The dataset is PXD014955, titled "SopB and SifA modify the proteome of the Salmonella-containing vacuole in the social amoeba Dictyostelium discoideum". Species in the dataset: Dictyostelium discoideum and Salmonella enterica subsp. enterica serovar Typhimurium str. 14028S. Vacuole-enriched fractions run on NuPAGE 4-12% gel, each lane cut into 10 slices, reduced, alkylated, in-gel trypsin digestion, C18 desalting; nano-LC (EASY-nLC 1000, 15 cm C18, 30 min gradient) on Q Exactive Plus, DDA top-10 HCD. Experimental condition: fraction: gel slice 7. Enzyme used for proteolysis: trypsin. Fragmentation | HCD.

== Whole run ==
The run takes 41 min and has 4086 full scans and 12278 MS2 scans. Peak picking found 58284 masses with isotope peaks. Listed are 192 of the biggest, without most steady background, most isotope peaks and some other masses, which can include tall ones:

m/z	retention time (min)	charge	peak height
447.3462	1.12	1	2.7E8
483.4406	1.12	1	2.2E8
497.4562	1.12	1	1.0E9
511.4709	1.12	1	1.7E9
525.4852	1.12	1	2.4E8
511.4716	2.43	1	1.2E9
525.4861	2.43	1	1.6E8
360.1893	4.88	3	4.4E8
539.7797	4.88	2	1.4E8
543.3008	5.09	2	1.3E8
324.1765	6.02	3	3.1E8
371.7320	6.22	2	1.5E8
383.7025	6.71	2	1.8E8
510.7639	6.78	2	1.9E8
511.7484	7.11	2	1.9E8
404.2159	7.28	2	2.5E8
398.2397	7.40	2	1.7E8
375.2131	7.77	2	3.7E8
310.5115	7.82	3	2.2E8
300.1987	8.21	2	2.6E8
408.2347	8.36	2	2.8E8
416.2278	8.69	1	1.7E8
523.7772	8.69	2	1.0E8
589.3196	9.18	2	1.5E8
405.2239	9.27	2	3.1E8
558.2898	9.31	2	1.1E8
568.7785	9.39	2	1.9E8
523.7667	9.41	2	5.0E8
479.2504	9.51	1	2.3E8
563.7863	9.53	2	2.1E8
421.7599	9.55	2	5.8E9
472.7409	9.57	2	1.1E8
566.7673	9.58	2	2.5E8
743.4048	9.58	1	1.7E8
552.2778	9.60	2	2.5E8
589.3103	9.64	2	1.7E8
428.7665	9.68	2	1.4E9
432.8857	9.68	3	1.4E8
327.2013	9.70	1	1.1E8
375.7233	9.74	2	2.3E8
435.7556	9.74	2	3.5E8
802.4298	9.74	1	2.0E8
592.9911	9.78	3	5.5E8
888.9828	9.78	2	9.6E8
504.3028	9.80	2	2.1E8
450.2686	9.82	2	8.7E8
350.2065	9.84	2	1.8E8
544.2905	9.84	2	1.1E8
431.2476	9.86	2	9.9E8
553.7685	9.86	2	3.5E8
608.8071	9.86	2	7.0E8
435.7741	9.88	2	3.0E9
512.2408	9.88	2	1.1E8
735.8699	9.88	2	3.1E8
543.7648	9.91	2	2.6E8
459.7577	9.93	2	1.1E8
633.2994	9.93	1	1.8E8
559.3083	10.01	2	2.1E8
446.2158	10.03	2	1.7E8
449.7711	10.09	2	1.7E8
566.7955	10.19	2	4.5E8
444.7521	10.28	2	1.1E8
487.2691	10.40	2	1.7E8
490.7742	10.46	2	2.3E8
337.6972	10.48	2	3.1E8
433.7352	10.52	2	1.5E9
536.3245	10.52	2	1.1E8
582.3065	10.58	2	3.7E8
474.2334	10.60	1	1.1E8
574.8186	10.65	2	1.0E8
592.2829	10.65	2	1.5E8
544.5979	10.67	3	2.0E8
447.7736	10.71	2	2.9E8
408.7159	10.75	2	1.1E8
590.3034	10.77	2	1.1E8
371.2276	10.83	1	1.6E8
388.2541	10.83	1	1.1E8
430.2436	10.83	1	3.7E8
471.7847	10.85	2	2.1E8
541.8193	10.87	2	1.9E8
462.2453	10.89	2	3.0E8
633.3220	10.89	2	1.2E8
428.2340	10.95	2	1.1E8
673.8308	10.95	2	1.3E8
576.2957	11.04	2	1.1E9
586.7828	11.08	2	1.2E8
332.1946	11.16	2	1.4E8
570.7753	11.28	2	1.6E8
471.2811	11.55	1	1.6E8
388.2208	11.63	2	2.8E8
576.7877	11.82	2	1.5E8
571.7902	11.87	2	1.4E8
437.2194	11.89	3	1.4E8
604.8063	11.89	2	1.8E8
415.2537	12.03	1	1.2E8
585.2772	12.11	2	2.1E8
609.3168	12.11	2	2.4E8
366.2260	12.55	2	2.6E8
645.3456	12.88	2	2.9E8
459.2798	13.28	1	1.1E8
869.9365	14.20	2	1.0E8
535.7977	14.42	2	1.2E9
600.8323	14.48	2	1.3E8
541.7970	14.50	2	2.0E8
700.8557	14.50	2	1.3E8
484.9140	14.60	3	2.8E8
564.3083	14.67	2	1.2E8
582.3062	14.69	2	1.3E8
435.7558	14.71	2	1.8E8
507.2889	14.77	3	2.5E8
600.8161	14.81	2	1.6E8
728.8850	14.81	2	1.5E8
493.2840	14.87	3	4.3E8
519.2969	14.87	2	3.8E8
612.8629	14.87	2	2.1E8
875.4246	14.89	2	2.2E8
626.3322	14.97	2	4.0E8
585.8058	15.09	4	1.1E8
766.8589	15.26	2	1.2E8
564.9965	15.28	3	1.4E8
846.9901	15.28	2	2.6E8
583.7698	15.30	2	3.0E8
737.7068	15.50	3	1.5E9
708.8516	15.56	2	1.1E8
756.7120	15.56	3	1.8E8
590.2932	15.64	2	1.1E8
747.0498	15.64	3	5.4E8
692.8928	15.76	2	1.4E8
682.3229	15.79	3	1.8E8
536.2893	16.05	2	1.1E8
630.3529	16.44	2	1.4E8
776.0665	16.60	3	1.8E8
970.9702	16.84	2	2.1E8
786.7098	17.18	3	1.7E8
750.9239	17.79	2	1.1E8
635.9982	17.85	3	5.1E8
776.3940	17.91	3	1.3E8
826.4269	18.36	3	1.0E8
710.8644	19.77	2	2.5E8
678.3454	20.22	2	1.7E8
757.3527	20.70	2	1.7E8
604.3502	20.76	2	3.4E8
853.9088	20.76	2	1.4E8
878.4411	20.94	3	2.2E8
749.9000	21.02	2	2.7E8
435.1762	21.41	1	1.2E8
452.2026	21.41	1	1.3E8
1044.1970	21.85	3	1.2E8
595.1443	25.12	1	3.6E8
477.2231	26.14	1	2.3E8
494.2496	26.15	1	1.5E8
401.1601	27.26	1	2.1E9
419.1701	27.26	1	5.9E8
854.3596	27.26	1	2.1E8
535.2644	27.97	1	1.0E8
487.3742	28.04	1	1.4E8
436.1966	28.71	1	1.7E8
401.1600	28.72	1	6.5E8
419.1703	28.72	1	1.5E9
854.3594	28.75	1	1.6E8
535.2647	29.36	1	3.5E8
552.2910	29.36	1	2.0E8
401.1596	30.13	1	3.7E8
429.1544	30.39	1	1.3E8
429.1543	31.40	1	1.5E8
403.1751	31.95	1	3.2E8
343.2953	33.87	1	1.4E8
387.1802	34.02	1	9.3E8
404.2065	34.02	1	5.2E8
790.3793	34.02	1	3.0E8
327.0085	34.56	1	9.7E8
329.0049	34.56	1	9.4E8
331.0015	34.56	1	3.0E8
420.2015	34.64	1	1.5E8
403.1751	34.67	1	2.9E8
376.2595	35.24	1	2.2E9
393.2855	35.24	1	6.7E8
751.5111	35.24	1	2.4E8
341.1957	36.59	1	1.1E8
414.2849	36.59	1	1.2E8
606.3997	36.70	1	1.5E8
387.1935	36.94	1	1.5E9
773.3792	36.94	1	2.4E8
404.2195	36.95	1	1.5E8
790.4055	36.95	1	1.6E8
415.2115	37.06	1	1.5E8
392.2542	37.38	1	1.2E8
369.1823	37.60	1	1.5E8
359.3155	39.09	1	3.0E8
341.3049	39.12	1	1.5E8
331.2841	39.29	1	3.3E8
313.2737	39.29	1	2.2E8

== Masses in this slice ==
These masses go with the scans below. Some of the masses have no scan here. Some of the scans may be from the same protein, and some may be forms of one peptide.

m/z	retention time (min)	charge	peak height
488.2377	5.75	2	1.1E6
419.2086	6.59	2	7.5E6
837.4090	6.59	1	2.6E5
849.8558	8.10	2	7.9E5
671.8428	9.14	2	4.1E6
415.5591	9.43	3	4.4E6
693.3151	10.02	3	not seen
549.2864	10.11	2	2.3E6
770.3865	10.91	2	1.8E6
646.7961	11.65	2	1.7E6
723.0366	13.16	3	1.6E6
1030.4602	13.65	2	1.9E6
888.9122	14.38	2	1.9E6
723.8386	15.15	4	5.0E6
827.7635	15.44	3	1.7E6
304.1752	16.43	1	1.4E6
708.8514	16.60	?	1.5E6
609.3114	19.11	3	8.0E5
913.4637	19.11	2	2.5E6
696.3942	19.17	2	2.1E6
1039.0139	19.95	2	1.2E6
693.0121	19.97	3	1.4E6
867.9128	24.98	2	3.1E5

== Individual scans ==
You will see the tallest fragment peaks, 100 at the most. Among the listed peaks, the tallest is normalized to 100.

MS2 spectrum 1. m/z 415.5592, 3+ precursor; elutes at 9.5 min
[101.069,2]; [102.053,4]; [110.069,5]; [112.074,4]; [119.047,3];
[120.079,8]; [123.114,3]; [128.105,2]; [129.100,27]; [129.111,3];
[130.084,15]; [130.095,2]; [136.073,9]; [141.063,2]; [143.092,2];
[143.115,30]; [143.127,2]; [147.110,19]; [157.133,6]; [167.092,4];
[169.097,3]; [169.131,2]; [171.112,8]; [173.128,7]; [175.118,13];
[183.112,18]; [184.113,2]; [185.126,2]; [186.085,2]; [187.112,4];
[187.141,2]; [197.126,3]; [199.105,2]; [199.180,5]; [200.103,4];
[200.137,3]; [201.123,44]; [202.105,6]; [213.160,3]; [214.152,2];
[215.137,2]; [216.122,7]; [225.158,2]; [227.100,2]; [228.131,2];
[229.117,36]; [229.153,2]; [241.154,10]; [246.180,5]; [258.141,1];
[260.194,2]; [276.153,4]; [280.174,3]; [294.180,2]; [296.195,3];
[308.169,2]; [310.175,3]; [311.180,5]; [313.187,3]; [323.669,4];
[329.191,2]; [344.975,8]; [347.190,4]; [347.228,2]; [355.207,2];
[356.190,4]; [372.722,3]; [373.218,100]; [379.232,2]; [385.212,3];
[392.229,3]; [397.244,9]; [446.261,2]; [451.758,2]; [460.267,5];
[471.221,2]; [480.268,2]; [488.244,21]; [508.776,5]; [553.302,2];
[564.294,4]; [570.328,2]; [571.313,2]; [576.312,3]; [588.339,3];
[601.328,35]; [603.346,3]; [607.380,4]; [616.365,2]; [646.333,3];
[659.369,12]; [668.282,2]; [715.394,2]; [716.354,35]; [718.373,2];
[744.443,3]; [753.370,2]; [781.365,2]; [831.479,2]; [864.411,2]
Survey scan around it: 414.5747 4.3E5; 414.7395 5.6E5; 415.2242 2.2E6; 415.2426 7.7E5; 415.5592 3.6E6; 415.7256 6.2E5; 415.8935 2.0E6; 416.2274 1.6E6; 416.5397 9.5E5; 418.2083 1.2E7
Marked peaks: 110.069 [imm H], 120.079 [imm F], 130.084 [y1-NH3], 147.110 [y1], 186.085 [int(GGA)], 201.123 [a2], 229.117 [b2], 229.153 [y2-NH3], 246.180 [y2], 258.141 [a3], 347.228 [y3], 372.722 [y6²⁺], 451.758 [y8²⁺], 480.268 [y9²⁺], 508.776 [y10²⁺], 564.294 [y11-H2O²⁺], 607.380 [y5], 744.443 [y6], 831.479 [y7]
Candidates:
1. VEGGASHFLTVK (99%)

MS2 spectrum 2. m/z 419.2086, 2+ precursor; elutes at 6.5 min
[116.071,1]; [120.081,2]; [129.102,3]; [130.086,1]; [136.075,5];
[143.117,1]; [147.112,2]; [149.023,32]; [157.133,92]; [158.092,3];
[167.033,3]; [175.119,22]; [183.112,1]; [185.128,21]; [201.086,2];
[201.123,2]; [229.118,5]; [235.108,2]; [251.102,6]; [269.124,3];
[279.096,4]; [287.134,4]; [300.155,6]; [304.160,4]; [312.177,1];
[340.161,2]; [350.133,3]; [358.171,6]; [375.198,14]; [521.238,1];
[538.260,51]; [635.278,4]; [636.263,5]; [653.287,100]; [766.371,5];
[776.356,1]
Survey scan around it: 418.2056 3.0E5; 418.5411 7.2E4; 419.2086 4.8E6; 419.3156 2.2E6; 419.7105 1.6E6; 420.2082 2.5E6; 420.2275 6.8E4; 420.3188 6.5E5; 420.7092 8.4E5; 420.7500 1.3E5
Marked peaks: 136.075 [imm Y], 157.133 [a2], 158.092 [y1-NH3], 175.119 [y1], 185.128 [b2], 201.086 [int(AE)], 201.123 [int(LD-CO)], 229.118 [int(LD)], 235.108 [int(YA)], 251.102 [int(DY-CO)], 279.096 [int(DY)], 287.134 [y2-NH3], 300.155 [b3], 304.160 [y2], 350.133 [int(DYA)], 358.171 [y3-NH3], 375.198 [y3], 521.238 [y4-NH3], 538.260 [y4], 635.278 [y5-H2O], 636.263 [y5-NH3], 653.287 [y5], 766.371 [y6]
Candidates:
1. ALDYAER (99%)

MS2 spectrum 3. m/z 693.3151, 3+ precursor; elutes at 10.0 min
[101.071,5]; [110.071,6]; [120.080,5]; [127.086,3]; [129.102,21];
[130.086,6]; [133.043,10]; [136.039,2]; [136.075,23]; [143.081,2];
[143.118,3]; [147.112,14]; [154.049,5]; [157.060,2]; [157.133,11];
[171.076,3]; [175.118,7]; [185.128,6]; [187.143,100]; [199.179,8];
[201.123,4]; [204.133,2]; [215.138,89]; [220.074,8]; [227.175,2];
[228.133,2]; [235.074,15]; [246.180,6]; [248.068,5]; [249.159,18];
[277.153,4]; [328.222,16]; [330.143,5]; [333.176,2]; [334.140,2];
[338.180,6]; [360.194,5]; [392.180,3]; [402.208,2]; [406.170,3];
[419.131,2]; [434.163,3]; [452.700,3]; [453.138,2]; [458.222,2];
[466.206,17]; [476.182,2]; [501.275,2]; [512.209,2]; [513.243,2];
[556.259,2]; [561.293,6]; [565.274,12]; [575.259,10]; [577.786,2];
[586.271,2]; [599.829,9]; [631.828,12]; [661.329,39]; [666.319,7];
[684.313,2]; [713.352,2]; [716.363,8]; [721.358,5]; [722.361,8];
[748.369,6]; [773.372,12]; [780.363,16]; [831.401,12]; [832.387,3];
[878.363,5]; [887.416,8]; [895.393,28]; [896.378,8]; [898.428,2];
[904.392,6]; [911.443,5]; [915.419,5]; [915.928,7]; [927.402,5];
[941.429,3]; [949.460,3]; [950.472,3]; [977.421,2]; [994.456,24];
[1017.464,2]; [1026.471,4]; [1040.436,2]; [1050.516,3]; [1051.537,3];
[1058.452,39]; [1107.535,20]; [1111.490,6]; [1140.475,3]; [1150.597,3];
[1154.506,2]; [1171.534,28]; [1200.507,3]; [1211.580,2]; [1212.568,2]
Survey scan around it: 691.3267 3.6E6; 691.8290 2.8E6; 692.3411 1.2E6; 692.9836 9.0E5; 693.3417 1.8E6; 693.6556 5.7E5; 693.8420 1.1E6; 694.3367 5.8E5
Marked peaks: 110.071 [imm H], 133.043 [a1], 136.075 [imm Y], 175.118 [y1], 220.074 [a2], 248.068 [b2], 556.259 [y10²⁺], 561.293 [y5], 748.369 [y14²⁺], 773.372 [y7], 887.416 [y8], 915.928 [y17²⁺], 1111.490 [y10]
Candidates:
1. C(cam)SGN(deam)YATIVSHNPDEGVTR (55%)
2. C(cam)SGNYATIVSHNPDEGVTR selected as M+1 (15%)
3. something unlisted (30%)
A deamidated peptide is hard to tell from a heavier isotope of the unmodified one.

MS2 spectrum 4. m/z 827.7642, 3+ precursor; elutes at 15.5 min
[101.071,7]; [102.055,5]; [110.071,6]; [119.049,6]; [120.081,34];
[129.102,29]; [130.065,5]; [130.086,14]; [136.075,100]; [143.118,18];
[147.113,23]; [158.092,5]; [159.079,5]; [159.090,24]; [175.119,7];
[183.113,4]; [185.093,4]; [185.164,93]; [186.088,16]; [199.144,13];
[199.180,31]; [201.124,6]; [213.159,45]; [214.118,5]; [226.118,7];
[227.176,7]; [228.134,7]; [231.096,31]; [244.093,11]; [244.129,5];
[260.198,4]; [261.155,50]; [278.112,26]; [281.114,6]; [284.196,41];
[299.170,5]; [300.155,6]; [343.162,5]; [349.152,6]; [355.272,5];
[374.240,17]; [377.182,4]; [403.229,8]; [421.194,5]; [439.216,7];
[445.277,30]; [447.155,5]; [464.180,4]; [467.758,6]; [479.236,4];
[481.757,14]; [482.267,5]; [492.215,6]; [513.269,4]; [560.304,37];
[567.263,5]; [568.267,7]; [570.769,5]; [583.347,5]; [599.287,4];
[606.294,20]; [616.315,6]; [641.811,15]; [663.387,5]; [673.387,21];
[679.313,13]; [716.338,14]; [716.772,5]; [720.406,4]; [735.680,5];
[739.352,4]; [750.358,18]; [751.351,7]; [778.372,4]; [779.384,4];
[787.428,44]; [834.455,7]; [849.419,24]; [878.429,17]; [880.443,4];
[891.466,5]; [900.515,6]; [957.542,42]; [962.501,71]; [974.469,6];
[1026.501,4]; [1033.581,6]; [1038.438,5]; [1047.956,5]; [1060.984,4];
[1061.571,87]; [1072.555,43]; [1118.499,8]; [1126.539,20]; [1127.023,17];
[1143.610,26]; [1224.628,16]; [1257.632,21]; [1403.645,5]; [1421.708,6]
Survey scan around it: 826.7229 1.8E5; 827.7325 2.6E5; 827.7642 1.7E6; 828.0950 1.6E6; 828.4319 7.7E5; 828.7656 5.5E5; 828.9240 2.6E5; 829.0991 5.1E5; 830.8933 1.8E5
Marked peaks: 102.055 [imm E], 110.071 [imm H], 129.102 [y1-H2O], 130.086 [y1-NH3], 136.075 [imm Y], 147.113 [y1], 158.092 [int(NA-CO)], 185.164 [a2], 186.088 [int(NA)], 213.159 [b2], 228.134 [int(LN)], 244.093 [int(ADG)], 244.129 [y2-NH3], 261.155 [y2], 278.112 [int(YN)], 284.196 [b3], 299.170 [int(ALN)], 300.155 [int(VAE)], 343.162 [int(NID)], 349.152 [int(YNA)], 374.240 [y3], 377.182 [int(VYN)], 445.277 [y4], 464.180 [int(YNAD)], 481.757 [b10²⁺], 560.304 [y5], 583.347 [b6], 673.387 [y6], 720.406 [b7], 787.428 [y7], 834.455 [b8], 891.466 [b9], 900.515 [y8], 957.542 [y9], 962.501 [b10], 1033.581 [a11], 1061.571 [b11], 1072.555 [y10], 1126.539 [y22-NH3²⁺], 1143.610 [y11], 1224.628 [b12], 1257.632 [y12]
Candidates:
1. VIAVAEHNGAVYNADGLNIDALNK (99%)

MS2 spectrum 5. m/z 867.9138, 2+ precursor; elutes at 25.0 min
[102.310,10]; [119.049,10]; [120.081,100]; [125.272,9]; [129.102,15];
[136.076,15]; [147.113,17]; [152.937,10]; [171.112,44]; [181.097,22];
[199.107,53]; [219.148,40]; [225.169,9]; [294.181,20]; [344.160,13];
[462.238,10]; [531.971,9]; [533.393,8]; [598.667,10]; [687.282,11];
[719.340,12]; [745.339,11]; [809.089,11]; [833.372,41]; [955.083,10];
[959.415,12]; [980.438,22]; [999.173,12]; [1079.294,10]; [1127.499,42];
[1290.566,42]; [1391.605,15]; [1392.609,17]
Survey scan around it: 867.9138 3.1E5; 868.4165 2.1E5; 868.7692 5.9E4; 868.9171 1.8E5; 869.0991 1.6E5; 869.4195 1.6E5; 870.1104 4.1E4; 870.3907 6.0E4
Marked peaks: 120.081 [imm F], 129.102 [y1-H2O], 136.076 [imm Y], 147.113 [y1], 171.112 [int(PT-CO)], 181.097 [int(PT-H2O)], 199.107 [int(PT)], 219.148 [a2], 294.181 [y2], 719.340 [y5], 833.372 [y6], 980.438 [y7], 1127.499 [y8], 1290.566 [y9], 1391.605 [y10], 1392.609 [y10 iso1]
Candidates:
1. VFPTYFFNYFDFK (99%)

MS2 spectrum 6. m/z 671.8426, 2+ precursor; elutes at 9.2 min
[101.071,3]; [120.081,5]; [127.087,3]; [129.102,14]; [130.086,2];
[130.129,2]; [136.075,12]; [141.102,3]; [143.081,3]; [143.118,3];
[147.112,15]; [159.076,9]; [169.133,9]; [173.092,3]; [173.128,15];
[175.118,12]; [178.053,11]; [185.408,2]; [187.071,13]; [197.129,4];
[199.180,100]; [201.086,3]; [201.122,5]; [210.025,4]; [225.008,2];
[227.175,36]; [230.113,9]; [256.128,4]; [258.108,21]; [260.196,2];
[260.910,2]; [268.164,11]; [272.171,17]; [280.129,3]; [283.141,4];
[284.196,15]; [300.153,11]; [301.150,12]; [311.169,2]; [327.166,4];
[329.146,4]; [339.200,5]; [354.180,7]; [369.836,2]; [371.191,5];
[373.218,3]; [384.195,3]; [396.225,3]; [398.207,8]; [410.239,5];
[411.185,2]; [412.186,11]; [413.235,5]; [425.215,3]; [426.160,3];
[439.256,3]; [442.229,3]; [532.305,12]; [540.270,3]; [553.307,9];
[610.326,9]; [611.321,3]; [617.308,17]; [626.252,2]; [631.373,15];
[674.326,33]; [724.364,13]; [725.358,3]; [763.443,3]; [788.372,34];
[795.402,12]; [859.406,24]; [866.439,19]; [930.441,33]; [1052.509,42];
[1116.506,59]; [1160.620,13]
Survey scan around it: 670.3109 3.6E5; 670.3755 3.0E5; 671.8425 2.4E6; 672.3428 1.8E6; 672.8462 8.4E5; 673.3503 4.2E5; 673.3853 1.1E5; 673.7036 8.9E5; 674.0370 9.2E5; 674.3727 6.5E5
Marked peaks: 143.081 [int(AA)], 159.076 [int(GE-CO)], 173.092 [int(EA-CO)], 175.118 [y1], 187.071 [int(GE)], 199.180 [a2], 201.086 [int(EA)], 227.175 [b2], 258.108 [int(GEA)], 272.171 [y2], 284.196 [b3], 300.153 [int(IGE)], 329.146 [int(GEAA)], 371.191 [int(IGEA)], 373.218 [y3], 413.235 [b4], 553.307 [y5-CH4SO], 610.326 [y6-CH4SO], 617.308 [y5], 674.326 [y6], 788.372 [y7], 795.402 [y8-CH4SO], 859.406 [y8], 866.439 [y9-CH4SO], 930.441 [y9], 1052.509 [y11-CH4SO], 1116.506 [y11]
Candidates:
1. LIGEAANGPM(ox)TPR (99%)

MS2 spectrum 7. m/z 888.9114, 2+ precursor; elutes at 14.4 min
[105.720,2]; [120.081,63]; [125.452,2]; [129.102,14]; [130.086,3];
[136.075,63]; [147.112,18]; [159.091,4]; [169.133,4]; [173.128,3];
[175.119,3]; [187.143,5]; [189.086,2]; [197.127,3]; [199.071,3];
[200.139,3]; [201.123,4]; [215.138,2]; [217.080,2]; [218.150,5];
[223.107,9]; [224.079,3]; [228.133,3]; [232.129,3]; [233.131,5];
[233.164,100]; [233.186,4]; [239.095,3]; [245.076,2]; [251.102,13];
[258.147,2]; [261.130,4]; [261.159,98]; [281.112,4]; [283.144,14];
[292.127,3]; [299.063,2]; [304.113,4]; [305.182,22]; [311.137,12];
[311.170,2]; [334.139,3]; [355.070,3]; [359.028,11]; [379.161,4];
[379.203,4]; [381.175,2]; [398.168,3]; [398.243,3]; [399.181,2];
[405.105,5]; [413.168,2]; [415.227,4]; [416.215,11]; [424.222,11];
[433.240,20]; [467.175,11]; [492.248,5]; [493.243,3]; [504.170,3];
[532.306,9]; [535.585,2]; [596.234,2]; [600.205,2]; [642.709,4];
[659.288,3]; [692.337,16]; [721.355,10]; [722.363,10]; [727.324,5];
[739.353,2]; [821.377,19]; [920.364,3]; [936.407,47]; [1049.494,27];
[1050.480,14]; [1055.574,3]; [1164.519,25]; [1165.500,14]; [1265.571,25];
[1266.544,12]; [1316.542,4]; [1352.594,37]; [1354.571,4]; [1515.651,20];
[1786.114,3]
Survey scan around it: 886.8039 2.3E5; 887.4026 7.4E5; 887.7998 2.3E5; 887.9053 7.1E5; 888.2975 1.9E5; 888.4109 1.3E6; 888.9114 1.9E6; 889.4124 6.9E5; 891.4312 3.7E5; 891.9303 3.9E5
Marked peaks: 120.081 [imm F], 129.102 [y1-H2O], 130.086 [y1-NH3], 136.075 [imm Y], 147.112 [y1], 189.086 [int(ST)], 199.071 [int(TD-H2O)], 200.139 [y2-H2O], 201.123 [y2-NH3], 217.080 [int(TD)], 218.150 [y2], 223.107 [int(YS-CO)], 228.133 [int(VQ)], 233.164 [a2], 245.076 [int(DE)], 251.102 [int(YS)], 261.159 [b2], 283.144 [int(FY-CO)], 304.113 [int(STD)], 305.182 [y3], 311.137 [int(FY)], 398.168 [int(FYS)], 405.105 [int(DEC(cam))], 415.227 [y4-H2O], 416.215 [y4-NH3], 424.222 [b3], 433.240 [y4], 467.175 [int(YSTD)], 493.243 [b4-H2O], 532.306 [y5], 692.337 [y6], 727.324 [b6], 821.377 [y7], 936.407 [y8], 1049.494 [y9], 1164.519 [y10], 1265.571 [y11], 1352.594 [y12], 1515.651 [y13]
Candidates:
1. IFYSTDIDEC(cam)VQSAK selected as M+1 (99%)

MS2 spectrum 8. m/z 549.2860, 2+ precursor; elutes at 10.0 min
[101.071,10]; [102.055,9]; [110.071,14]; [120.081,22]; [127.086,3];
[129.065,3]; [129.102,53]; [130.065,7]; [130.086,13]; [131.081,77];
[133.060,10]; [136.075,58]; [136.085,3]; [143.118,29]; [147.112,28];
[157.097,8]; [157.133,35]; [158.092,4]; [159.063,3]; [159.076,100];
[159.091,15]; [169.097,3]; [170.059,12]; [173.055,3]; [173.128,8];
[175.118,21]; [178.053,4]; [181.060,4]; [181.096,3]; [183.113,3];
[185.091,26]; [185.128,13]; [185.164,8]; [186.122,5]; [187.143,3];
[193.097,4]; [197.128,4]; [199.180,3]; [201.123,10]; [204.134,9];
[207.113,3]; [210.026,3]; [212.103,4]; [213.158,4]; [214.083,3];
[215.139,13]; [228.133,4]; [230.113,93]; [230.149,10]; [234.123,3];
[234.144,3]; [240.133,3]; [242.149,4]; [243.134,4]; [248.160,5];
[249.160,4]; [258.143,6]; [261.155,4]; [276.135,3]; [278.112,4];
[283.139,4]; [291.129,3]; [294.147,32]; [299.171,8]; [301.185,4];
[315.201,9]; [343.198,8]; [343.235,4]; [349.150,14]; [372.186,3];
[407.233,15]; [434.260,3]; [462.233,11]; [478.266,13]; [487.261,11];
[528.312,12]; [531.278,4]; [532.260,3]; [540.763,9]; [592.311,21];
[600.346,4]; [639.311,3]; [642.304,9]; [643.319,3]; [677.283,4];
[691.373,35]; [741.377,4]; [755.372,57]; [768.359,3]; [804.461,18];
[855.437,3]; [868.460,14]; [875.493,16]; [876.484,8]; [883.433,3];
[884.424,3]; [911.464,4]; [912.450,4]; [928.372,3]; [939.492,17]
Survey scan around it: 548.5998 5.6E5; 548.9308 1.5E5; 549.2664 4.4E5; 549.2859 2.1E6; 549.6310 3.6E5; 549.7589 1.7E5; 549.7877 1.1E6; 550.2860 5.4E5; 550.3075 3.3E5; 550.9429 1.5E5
Marked peaks: 129.102 [y1-H2O], 130.086 [y1-NH3], 131.081 [a2], 136.075 [imm Y], 147.112 [y1], 157.133 [int(AL-CO)], 159.076 [b2], 185.128 [int(AL)], 212.103 [b3-H2O], 230.113 [b3], 230.149 [y2-CH4SO], 276.135 [y2-H2O], 278.112 [int(YN)], 294.147 [y2], 299.171 [int(NAI)], 315.201 [a4], 343.198 [b4], 343.235 [y3-CH4SO], 349.150 [int(YNA)], 407.233 [y3], 462.233 [int(ALYN)], 478.266 [y4], 528.312 [y5-CH4SO], 592.311 [y5], 691.373 [y6-CH4SO], 755.372 [y6], 804.461 [y7-CH4SO], 868.460 [y7], 875.493 [y8-CH4SO], 939.492 [y8]
Candidates:
1. SAALYNAIM(ox)K (99%)

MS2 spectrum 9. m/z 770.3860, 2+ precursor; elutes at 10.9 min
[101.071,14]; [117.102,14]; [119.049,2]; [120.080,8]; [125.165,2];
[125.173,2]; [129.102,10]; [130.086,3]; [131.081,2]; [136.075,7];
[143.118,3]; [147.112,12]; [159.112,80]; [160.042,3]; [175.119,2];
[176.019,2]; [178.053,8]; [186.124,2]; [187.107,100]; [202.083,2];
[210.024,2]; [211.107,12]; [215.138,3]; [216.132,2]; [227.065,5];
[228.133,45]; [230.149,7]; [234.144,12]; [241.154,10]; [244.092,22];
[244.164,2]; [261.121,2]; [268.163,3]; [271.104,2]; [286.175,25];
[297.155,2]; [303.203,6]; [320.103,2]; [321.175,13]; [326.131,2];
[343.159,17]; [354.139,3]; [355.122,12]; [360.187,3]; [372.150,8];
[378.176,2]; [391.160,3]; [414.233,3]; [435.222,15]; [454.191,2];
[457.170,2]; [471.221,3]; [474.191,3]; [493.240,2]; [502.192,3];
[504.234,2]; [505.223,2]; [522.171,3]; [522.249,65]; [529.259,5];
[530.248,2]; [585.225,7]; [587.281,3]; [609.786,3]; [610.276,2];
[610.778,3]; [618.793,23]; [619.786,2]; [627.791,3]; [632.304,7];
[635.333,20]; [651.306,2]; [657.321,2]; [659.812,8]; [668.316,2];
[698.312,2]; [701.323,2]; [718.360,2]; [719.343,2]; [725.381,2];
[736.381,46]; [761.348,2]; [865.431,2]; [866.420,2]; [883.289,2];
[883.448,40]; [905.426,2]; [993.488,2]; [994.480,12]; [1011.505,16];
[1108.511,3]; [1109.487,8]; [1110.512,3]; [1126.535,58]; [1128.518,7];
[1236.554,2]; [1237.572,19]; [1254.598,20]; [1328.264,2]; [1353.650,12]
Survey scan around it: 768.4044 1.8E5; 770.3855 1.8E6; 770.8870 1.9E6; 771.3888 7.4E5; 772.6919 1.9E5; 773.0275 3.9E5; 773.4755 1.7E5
Marked peaks: 101.071 [imm Q], 120.080 [imm F], 129.102 [y1-H2O], 130.086 [y1-NH3], 147.112 [y1], 159.112 [a2], 187.107 [b2], 202.083 [int(SN)], 215.138 [int(TI)], 216.132 [y2-H2O], 228.133 [int(VQ)], 234.144 [y2], 244.092 [int(QD)], 268.163 [b3-H2O], 286.175 [b3], 321.175 [y3], 343.159 [int(VQD)], 372.150 [int(QDQ)], 391.160 [int(DQF)], 414.233 [b4], 435.222 [y4], 471.221 [int(VQDQ)], 504.234 [y5-H2O], 505.223 [y5-NH3], 522.249 [y5], 529.259 [b5], 618.793 [y11-H2O²⁺], 635.333 [y6], 657.321 [b6], 736.381 [y7], 865.431 [y8-H2O], 866.420 [y8-NH3], 883.448 [y8], 905.426 [b8], 993.488 [y9-H2O], 994.480 [y9-NH3], 1011.505 [y9], 1126.535 [y10], 1237.572 [y11-NH3], 1254.598 [y11], 1353.650 [y12]
Candidates:
1. SVVQDQFTISNSSK (99%)

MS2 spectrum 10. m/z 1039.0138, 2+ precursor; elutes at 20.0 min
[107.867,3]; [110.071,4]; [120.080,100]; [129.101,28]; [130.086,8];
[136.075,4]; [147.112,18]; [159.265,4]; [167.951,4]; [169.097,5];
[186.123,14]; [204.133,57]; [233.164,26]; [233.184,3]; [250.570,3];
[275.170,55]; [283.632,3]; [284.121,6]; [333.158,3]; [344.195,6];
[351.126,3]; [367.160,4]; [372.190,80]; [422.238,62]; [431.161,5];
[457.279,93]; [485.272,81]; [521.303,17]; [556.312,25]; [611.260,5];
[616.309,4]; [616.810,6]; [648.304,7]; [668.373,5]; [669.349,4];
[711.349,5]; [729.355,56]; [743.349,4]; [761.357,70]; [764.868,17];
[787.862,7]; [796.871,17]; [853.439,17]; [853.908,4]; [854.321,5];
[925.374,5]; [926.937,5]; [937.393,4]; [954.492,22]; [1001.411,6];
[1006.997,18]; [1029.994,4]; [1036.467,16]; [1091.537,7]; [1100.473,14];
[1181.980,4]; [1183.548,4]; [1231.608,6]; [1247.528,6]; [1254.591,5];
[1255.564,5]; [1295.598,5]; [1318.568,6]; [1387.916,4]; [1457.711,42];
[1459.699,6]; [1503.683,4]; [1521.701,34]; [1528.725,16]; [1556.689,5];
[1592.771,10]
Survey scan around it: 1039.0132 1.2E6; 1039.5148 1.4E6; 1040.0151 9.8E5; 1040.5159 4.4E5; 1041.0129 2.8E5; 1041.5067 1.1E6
Marked peaks: 110.071 [imm H], 120.080 [imm F], 129.101 [y1-H2O], 130.086 [y1-NH3], 147.112 [y1], 169.097 [int(AP)], 186.123 [y2-H2O], 204.133 [y2], 275.170 [y3], 284.121 [int(PEG)], 344.195 [a3], 372.190 [b3], 422.238 [y4], 431.161 [int(PEGM(ox))], 457.279 [a4], 485.272 [b4], 521.303 [y5], 556.312 [b5], 616.309 [y12-CH4SO²⁺], 648.304 [y12²⁺], 668.373 [y6], 729.355 [y14-CH4SO²⁺], 761.357 [y14²⁺], 787.862 [y15-H2O²⁺], 796.871 [y15²⁺], 853.439 [y16²⁺], 926.937 [y17²⁺], 954.492 [y9], 1029.994 [precursor-H2O²⁺], 1091.537 [y10], 1231.608 [y12-CH4SO], 1295.598 [y12], 1457.711 [y14-CH4SO], 1503.683 [y14-H2O], 1521.701 [y14], 1528.725 [a14], 1556.689 [b14], 1592.771 [y15]
Candidates:
1. (pyro)-QLFIAPEGM(ox)HTGQFVFAGK (99%)

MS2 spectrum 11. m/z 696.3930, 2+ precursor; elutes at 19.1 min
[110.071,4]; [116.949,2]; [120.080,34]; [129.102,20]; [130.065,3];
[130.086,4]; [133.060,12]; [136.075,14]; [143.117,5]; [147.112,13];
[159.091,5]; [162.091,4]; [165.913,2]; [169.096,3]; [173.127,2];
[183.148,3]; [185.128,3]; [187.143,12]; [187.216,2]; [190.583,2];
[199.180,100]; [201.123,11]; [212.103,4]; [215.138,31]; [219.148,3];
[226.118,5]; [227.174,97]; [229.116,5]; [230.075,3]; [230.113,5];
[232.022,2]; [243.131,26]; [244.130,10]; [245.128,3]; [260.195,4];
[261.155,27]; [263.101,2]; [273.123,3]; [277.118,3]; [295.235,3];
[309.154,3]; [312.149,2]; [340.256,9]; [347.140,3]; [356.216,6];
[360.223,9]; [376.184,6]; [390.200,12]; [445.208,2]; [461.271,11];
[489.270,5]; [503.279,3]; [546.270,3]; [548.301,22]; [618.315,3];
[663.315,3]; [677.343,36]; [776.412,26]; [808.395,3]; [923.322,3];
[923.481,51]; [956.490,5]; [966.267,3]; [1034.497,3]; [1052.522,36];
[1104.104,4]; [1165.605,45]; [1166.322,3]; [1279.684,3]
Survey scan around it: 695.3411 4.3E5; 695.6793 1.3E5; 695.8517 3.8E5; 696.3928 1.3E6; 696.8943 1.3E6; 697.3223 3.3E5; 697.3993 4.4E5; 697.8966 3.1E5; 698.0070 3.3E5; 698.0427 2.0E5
Marked peaks: 120.080 [imm F], 129.102 [y1-H2O], 130.086 [y1-NH3], 147.112 [y1], 173.127 [int(TV-CO)], 199.180 [a2], 201.123 [int(TV)], 215.138 [int(LE-CO)], 227.174 [b2], 229.116 [int(VE)], 243.131 [int(LE)], 244.130 [y2-NH3], 261.155 [y2], 277.118 [int(EF)], 340.256 [b3], 356.216 [int(LLE)], 360.223 [y3], 376.184 [int(EFV)], 390.200 [int(LEF)], 461.271 [y4], 489.270 [int(LEFV)], 548.301 [y5], 677.343 [y6], 776.412 [y7], 923.481 [y8], 1052.522 [y9], 1165.605 [y10]
Candidates:
1. LLLEFVESTVNK (99%)

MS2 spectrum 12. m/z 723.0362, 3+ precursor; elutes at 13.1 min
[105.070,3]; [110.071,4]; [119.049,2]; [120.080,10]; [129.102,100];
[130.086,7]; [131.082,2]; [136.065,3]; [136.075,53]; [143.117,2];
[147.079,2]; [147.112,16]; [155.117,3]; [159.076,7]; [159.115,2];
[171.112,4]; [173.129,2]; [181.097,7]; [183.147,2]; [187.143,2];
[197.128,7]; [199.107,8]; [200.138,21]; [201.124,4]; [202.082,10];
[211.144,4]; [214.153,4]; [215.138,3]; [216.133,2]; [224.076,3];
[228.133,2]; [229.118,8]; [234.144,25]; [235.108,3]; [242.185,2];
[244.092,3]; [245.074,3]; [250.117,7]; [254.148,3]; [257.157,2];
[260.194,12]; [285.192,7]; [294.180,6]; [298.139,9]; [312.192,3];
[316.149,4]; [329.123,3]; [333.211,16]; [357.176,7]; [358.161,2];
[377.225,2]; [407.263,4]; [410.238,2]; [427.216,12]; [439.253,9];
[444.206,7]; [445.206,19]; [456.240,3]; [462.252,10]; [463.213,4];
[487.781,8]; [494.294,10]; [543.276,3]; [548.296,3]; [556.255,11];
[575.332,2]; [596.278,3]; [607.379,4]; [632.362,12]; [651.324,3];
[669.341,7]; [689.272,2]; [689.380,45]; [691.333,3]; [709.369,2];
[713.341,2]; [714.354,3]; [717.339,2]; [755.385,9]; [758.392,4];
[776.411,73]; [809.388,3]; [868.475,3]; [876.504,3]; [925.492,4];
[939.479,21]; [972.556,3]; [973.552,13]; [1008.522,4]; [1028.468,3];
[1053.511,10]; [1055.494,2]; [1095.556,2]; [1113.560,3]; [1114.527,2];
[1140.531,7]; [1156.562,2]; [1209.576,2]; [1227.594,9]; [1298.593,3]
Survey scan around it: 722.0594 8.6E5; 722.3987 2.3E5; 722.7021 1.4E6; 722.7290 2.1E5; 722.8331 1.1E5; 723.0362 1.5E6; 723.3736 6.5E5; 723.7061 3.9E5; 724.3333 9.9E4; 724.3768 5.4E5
Marked peaks: 129.102 [y1-H2O], 130.086 [y1-NH3], 131.082 [int(GT-CO)], 136.075 [imm Y], 143.117 [int(LG-CO)], 147.112 [y1], 159.076 [int(GT)], 171.112 [int(LG)], 181.097 [int(PT-H2O)], 187.143 [int(TI-CO)], 197.128 [int(TI-H2O)], 199.107 [int(PT)], 200.138 [b2], 201.124 [int(ID-CO)], 202.082 [int(SN)], 215.138 [int(TI)], 216.133 [y2-H2O], 228.133 [int(GGL)], 229.118 [int(ID)], 234.144 [y2], 245.074 [int(DE)], 294.180 [int(PTI-H2O)], 298.139 [int(EVS-H2O)], 312.192 [int(PTI)], 316.149 [int(EVS)], 333.211 [y3], 357.176 [int(GGLE)], 358.161 [int(IDE)], 427.216 [int(PTID)], 462.252 [y4], 494.294 [b5-NH3], 556.255 [int(PTIDE)], 575.332 [y5], 632.362 [y6], 669.341 [int(PTIDEL)], 689.380 [y7], 755.385 [b7], 758.392 [y8-H2O], 776.411 [y8], 868.475 [b8], 925.492 [b9], 939.479 [y9], 1008.522 [b10-H2O], 1053.511 [y10], 1095.556 [b11-H2O], 1113.560 [b11], 1140.531 [y11], 1227.594 [b12], 1298.593 [y13]
Candidates:
1. AKPTIDELGTSNYSGGLEVSK selected as M+1 (99%)

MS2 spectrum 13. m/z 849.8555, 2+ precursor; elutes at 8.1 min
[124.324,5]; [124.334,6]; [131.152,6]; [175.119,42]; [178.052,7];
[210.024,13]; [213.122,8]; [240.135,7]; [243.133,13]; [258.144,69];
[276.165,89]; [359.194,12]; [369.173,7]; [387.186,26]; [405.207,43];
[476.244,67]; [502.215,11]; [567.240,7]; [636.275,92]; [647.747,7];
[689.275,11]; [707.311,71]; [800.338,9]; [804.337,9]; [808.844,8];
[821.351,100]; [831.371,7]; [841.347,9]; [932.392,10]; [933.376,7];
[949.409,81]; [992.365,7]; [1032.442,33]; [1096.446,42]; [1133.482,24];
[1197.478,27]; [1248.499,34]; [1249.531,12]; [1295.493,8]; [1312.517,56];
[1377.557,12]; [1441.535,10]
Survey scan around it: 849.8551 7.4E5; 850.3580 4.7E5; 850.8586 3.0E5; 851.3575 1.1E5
Marked peaks: 175.119 [y1], 240.135 [b3-H2O], 243.133 [int(LE)], 258.144 [b3], 276.165 [y2], 359.194 [a4], 369.173 [b4-H2O], 387.186 [b4], 405.207 [y3], 476.244 [y4], 502.215 [b5], 636.275 [y5], 707.311 [y6], 821.351 [y7], 841.347 [precursor-NH3²⁺], 932.392 [y8-NH3], 949.409 [y8], 1032.442 [y9-CH4SO], 1096.446 [y9], 1295.493 [y11-NH3], 1312.517 [y11], 1377.557 [y12-CH4SO]
Candidates:
1. SGLEDTM(ox)QNAC(cam)AETR (99%)

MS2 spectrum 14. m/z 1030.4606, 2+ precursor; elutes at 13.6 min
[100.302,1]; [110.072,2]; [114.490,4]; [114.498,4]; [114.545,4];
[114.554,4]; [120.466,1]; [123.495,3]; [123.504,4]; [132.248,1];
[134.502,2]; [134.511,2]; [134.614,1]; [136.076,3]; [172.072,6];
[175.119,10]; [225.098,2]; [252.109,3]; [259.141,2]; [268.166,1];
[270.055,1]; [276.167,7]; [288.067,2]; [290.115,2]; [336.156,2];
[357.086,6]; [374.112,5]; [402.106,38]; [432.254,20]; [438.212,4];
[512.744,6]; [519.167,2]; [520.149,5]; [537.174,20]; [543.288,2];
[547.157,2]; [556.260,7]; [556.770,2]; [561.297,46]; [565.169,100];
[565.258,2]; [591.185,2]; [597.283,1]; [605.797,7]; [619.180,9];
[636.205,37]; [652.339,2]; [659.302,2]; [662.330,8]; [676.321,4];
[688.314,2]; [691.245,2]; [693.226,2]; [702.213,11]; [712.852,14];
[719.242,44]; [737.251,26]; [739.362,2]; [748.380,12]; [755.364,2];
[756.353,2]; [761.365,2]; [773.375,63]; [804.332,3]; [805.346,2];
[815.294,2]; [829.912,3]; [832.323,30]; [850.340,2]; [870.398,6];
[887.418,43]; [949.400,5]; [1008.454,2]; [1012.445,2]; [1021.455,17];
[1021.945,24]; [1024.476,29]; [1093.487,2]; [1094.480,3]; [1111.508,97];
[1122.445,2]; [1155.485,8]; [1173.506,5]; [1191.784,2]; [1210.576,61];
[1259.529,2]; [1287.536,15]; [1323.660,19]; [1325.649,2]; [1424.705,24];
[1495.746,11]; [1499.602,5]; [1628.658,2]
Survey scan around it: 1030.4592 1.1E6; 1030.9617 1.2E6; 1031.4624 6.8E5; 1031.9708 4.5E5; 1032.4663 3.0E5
Marked peaks: 110.072 [imm H], 136.076 [imm Y], 172.072 [int(GN)], 175.119 [y1], 225.098 [int(SH)], 252.109 [int(HN)], 259.141 [y2-NH3], 270.055 [b3-H2O], 276.167 [y2], 288.067 [b3], 336.156 [int(YAT)], 374.112 [a4], 402.106 [b4], 432.254 [y4], 512.744 [y9²⁺], 537.174 [a5], 543.288 [y5-H2O], 547.157 [b5-H2O], 556.260 [y10²⁺], 561.297 [y5], 565.169 [b5], 597.283 [y11-NH3²⁺], 605.797 [y11²⁺], 619.180 [b6-NH3], 636.205 [b6], 659.302 [y6-NH3], 662.330 [y12²⁺], 676.321 [y6], 712.852 [y13²⁺], 719.242 [b7-H2O], 737.251 [b7], 739.362 [y14-H2O²⁺], 748.380 [y14²⁺], 755.364 [y7-H2O], 756.353 [y7-NH3], 773.375 [y7], 829.912 [y15²⁺], 832.323 [b8-H2O], 850.340 [b8], 870.398 [y8-NH3], 887.418 [y8], 949.400 [b9], 1021.455 [precursor-H2O²⁺], 1021.945 [precursor-NH3²⁺], 1024.476 [y9], 1093.487 [y10-H2O], 1094.480 [y10-NH3], 1111.508 [y10], 1155.485 [b11-H2O], 1173.506 [b11], 1210.576 [y11], 1287.536 [b12], 1323.660 [y12], 1424.705 [y13], 1495.746 [y14], 1499.602 [b14], 1628.658 [b15]
Candidates:
1. C(pyrocam)SGNYATIVSHNPDEGVTR (70%)
2. something unlisted (30%)

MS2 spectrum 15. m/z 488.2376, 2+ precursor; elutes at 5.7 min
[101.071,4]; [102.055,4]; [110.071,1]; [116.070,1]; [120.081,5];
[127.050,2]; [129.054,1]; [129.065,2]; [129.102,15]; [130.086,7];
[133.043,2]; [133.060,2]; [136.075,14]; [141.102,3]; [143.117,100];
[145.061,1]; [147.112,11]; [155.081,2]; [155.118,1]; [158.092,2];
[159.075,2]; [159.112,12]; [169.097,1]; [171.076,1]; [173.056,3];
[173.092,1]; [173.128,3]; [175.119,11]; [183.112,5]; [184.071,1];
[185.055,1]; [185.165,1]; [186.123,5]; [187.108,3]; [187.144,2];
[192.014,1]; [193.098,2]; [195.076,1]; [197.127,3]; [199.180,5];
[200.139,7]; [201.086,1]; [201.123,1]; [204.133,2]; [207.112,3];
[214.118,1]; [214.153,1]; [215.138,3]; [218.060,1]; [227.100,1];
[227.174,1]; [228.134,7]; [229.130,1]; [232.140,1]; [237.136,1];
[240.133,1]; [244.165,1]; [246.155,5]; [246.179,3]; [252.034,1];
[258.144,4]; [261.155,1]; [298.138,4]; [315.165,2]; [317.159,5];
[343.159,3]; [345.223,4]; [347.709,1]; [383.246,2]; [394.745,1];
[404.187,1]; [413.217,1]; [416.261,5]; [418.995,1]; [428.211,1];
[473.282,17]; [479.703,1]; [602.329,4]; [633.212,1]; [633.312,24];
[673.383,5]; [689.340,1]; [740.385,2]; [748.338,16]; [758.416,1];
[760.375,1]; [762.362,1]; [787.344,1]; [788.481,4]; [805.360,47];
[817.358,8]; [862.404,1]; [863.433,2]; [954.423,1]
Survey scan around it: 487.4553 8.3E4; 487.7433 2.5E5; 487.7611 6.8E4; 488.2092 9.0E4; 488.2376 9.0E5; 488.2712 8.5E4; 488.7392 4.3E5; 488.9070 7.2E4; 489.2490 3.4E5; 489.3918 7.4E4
Marked peaks: 101.071 [int(GA-CO)], 129.065 [int(GA)], 133.043 [imm C(cam)], 143.117 [a1], 145.061 [int(GD-CO)], 158.092 [y1-NH3], 173.056 [int(GD)], 175.119 [y1], 200.139 [a2], 218.060 [int(C(cam)G)], 228.134 [b2], 229.130 [y2-NH3], 246.155 [y2], 315.165 [a3], 317.159 [y6²⁺], 343.159 [b3], 345.223 [y3], 416.261 [y4], 473.282 [y5], 633.312 [y6], 748.338 [y7], 787.344 [y8-H2O], 805.360 [y8]
Candidates:
1. (cam)-LGDC(cam)GAVAR (85%)
2. something unlisted (15%)

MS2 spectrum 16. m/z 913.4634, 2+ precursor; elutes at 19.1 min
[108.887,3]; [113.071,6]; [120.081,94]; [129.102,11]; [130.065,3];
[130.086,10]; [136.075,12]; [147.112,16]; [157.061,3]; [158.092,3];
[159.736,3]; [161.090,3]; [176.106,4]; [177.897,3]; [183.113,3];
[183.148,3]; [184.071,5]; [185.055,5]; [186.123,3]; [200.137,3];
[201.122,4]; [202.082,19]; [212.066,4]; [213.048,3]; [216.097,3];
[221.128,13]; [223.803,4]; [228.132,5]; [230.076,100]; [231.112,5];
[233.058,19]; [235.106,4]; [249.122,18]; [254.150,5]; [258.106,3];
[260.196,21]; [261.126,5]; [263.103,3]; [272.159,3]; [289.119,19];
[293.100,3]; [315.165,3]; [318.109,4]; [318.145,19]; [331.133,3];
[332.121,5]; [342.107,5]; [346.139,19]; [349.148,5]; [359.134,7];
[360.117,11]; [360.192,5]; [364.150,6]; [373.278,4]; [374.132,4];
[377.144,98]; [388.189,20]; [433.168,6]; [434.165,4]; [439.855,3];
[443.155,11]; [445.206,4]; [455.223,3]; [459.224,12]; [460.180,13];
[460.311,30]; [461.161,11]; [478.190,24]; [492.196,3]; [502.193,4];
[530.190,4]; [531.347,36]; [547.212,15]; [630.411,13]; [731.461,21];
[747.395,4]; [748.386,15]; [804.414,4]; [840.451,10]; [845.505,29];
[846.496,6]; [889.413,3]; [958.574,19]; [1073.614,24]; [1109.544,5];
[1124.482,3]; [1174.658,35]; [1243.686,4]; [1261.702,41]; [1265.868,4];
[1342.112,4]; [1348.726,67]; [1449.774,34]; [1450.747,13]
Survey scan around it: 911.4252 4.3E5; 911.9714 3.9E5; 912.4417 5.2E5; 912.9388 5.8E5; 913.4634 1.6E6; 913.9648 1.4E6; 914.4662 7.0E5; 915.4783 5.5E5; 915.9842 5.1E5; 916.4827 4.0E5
Marked peaks: 120.081 [imm F], 129.102 [y1-H2O], 130.086 [y1-NH3], 147.112 [y1], 183.113 [int(TV-H2O)], 200.137 [int(IN-CO)], 201.122 [int(TV)], 202.082 [a2], 212.066 [b2-H2O], 213.048 [b2-NH3], 216.097 [int(NT)], 221.128 [int(FT-CO)], 228.132 [int(IN)], 230.076 [b2], 231.112 [int(FT-H2O)], 235.106 [int(DF-CO)], 249.122 [int(FT)], 254.150 [int(TVA-H2O)], 260.196 [y2], 263.103 [int(DF)], 272.159 [int(TVA)], 315.165 [int(NTV)], 346.139 [int(DFT-H2O)], 349.148 [a3], 359.134 [b3-H2O], 360.117 [b3-NH3], 364.150 [int(DFT)], 373.278 [y3], 377.144 [b3], 460.180 [b4-H2O], 460.311 [y4], 461.161 [b4-NH3], 478.190 [b4], 531.347 [y5], 547.212 [b5-H2O], 630.411 [y6], 731.461 [y7], 845.505 [y8], 1073.614 [y10], 1174.658 [y11], 1243.686 [y12-H2O], 1261.702 [y12], 1348.726 [y13], 1449.774 [y14]
Candidates:
1. NDFTSSTDINTVASLIK (99%)

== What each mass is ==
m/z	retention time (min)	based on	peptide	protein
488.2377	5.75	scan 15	(cam)-LGDC(cam)GAVAR	rpl8
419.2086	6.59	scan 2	ALDYAER	rpl8
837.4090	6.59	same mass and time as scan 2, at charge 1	ALDYAER	rpl8
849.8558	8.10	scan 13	SGLEDTM(ox)QNAC(cam)AETR	gluD
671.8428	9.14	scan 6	LIGEAANGPM(ox)TPR	gluD
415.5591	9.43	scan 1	VEGGASHFLTVK	gacA
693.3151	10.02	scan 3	C(cam)SGN(deam)YATIVSHNPDEGVTR (uncertain)	rpl8, if the peptide is right
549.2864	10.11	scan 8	SAALYNAIM(ox)K	gluD
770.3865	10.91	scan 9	SVVQDQFTISNSSK	gacA
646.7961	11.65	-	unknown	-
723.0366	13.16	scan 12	AKPTIDELGTSNYSGGLEVSK selected as M+1	gacA
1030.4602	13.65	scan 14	C(pyrocam)SGNYATIVSHNPDEGVTR (uncertain)	rpl8, if the peptide is right
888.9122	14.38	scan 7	IFYSTDIDEC(cam)VQSAK selected as M+1	gacA
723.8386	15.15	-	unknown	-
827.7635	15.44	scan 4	VIAVAEHNGAVYNADGLNIDALNK	gluD
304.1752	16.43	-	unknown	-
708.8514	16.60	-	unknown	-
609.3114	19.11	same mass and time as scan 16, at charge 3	NDFTSSTDINTVASLIK	gacA
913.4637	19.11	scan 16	NDFTSSTDINTVASLIK	gacA
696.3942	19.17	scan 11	LLLEFVESTVNK	gluD
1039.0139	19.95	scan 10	(pyro)-QLFIAPEGM(ox)HTGQFVFAGK	rpl8
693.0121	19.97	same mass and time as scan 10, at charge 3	(pyro)-QLFIAPEGM(ox)HTGQFVFAGK	rpl8
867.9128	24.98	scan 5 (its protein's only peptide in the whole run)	VFPTYFFNYFDFK	Uncharacterized protein (Q54GG6) (rests on one peptide)

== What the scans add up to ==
- Scans 1, 7, 9, 12 and 16: 5 peptides of Rho GTPase-activating protein gacA (gacA, Q54Y72). These scans cover residues 22-42, 58-71, 125-136, 203-219 and 238-252 of its 338 residues.
- Scans 2, 10 and 15: 3 peptides of Large ribosomal subunit protein uL2 (rpl8, P13023). These scans cover residues 32-38, 75-93 and 121-129 of its 255 residues. Scans 3 and 14 may belong here too.
- Scans 4, 6, 8, 11 and 13: 5 peptides of Glutamate dehydrogenase, mitochondrial (gluD, Q54KB7). These scans cover residues 281-304, 356-368, 421-432, 454-468 and 480-489 of its 502 residues.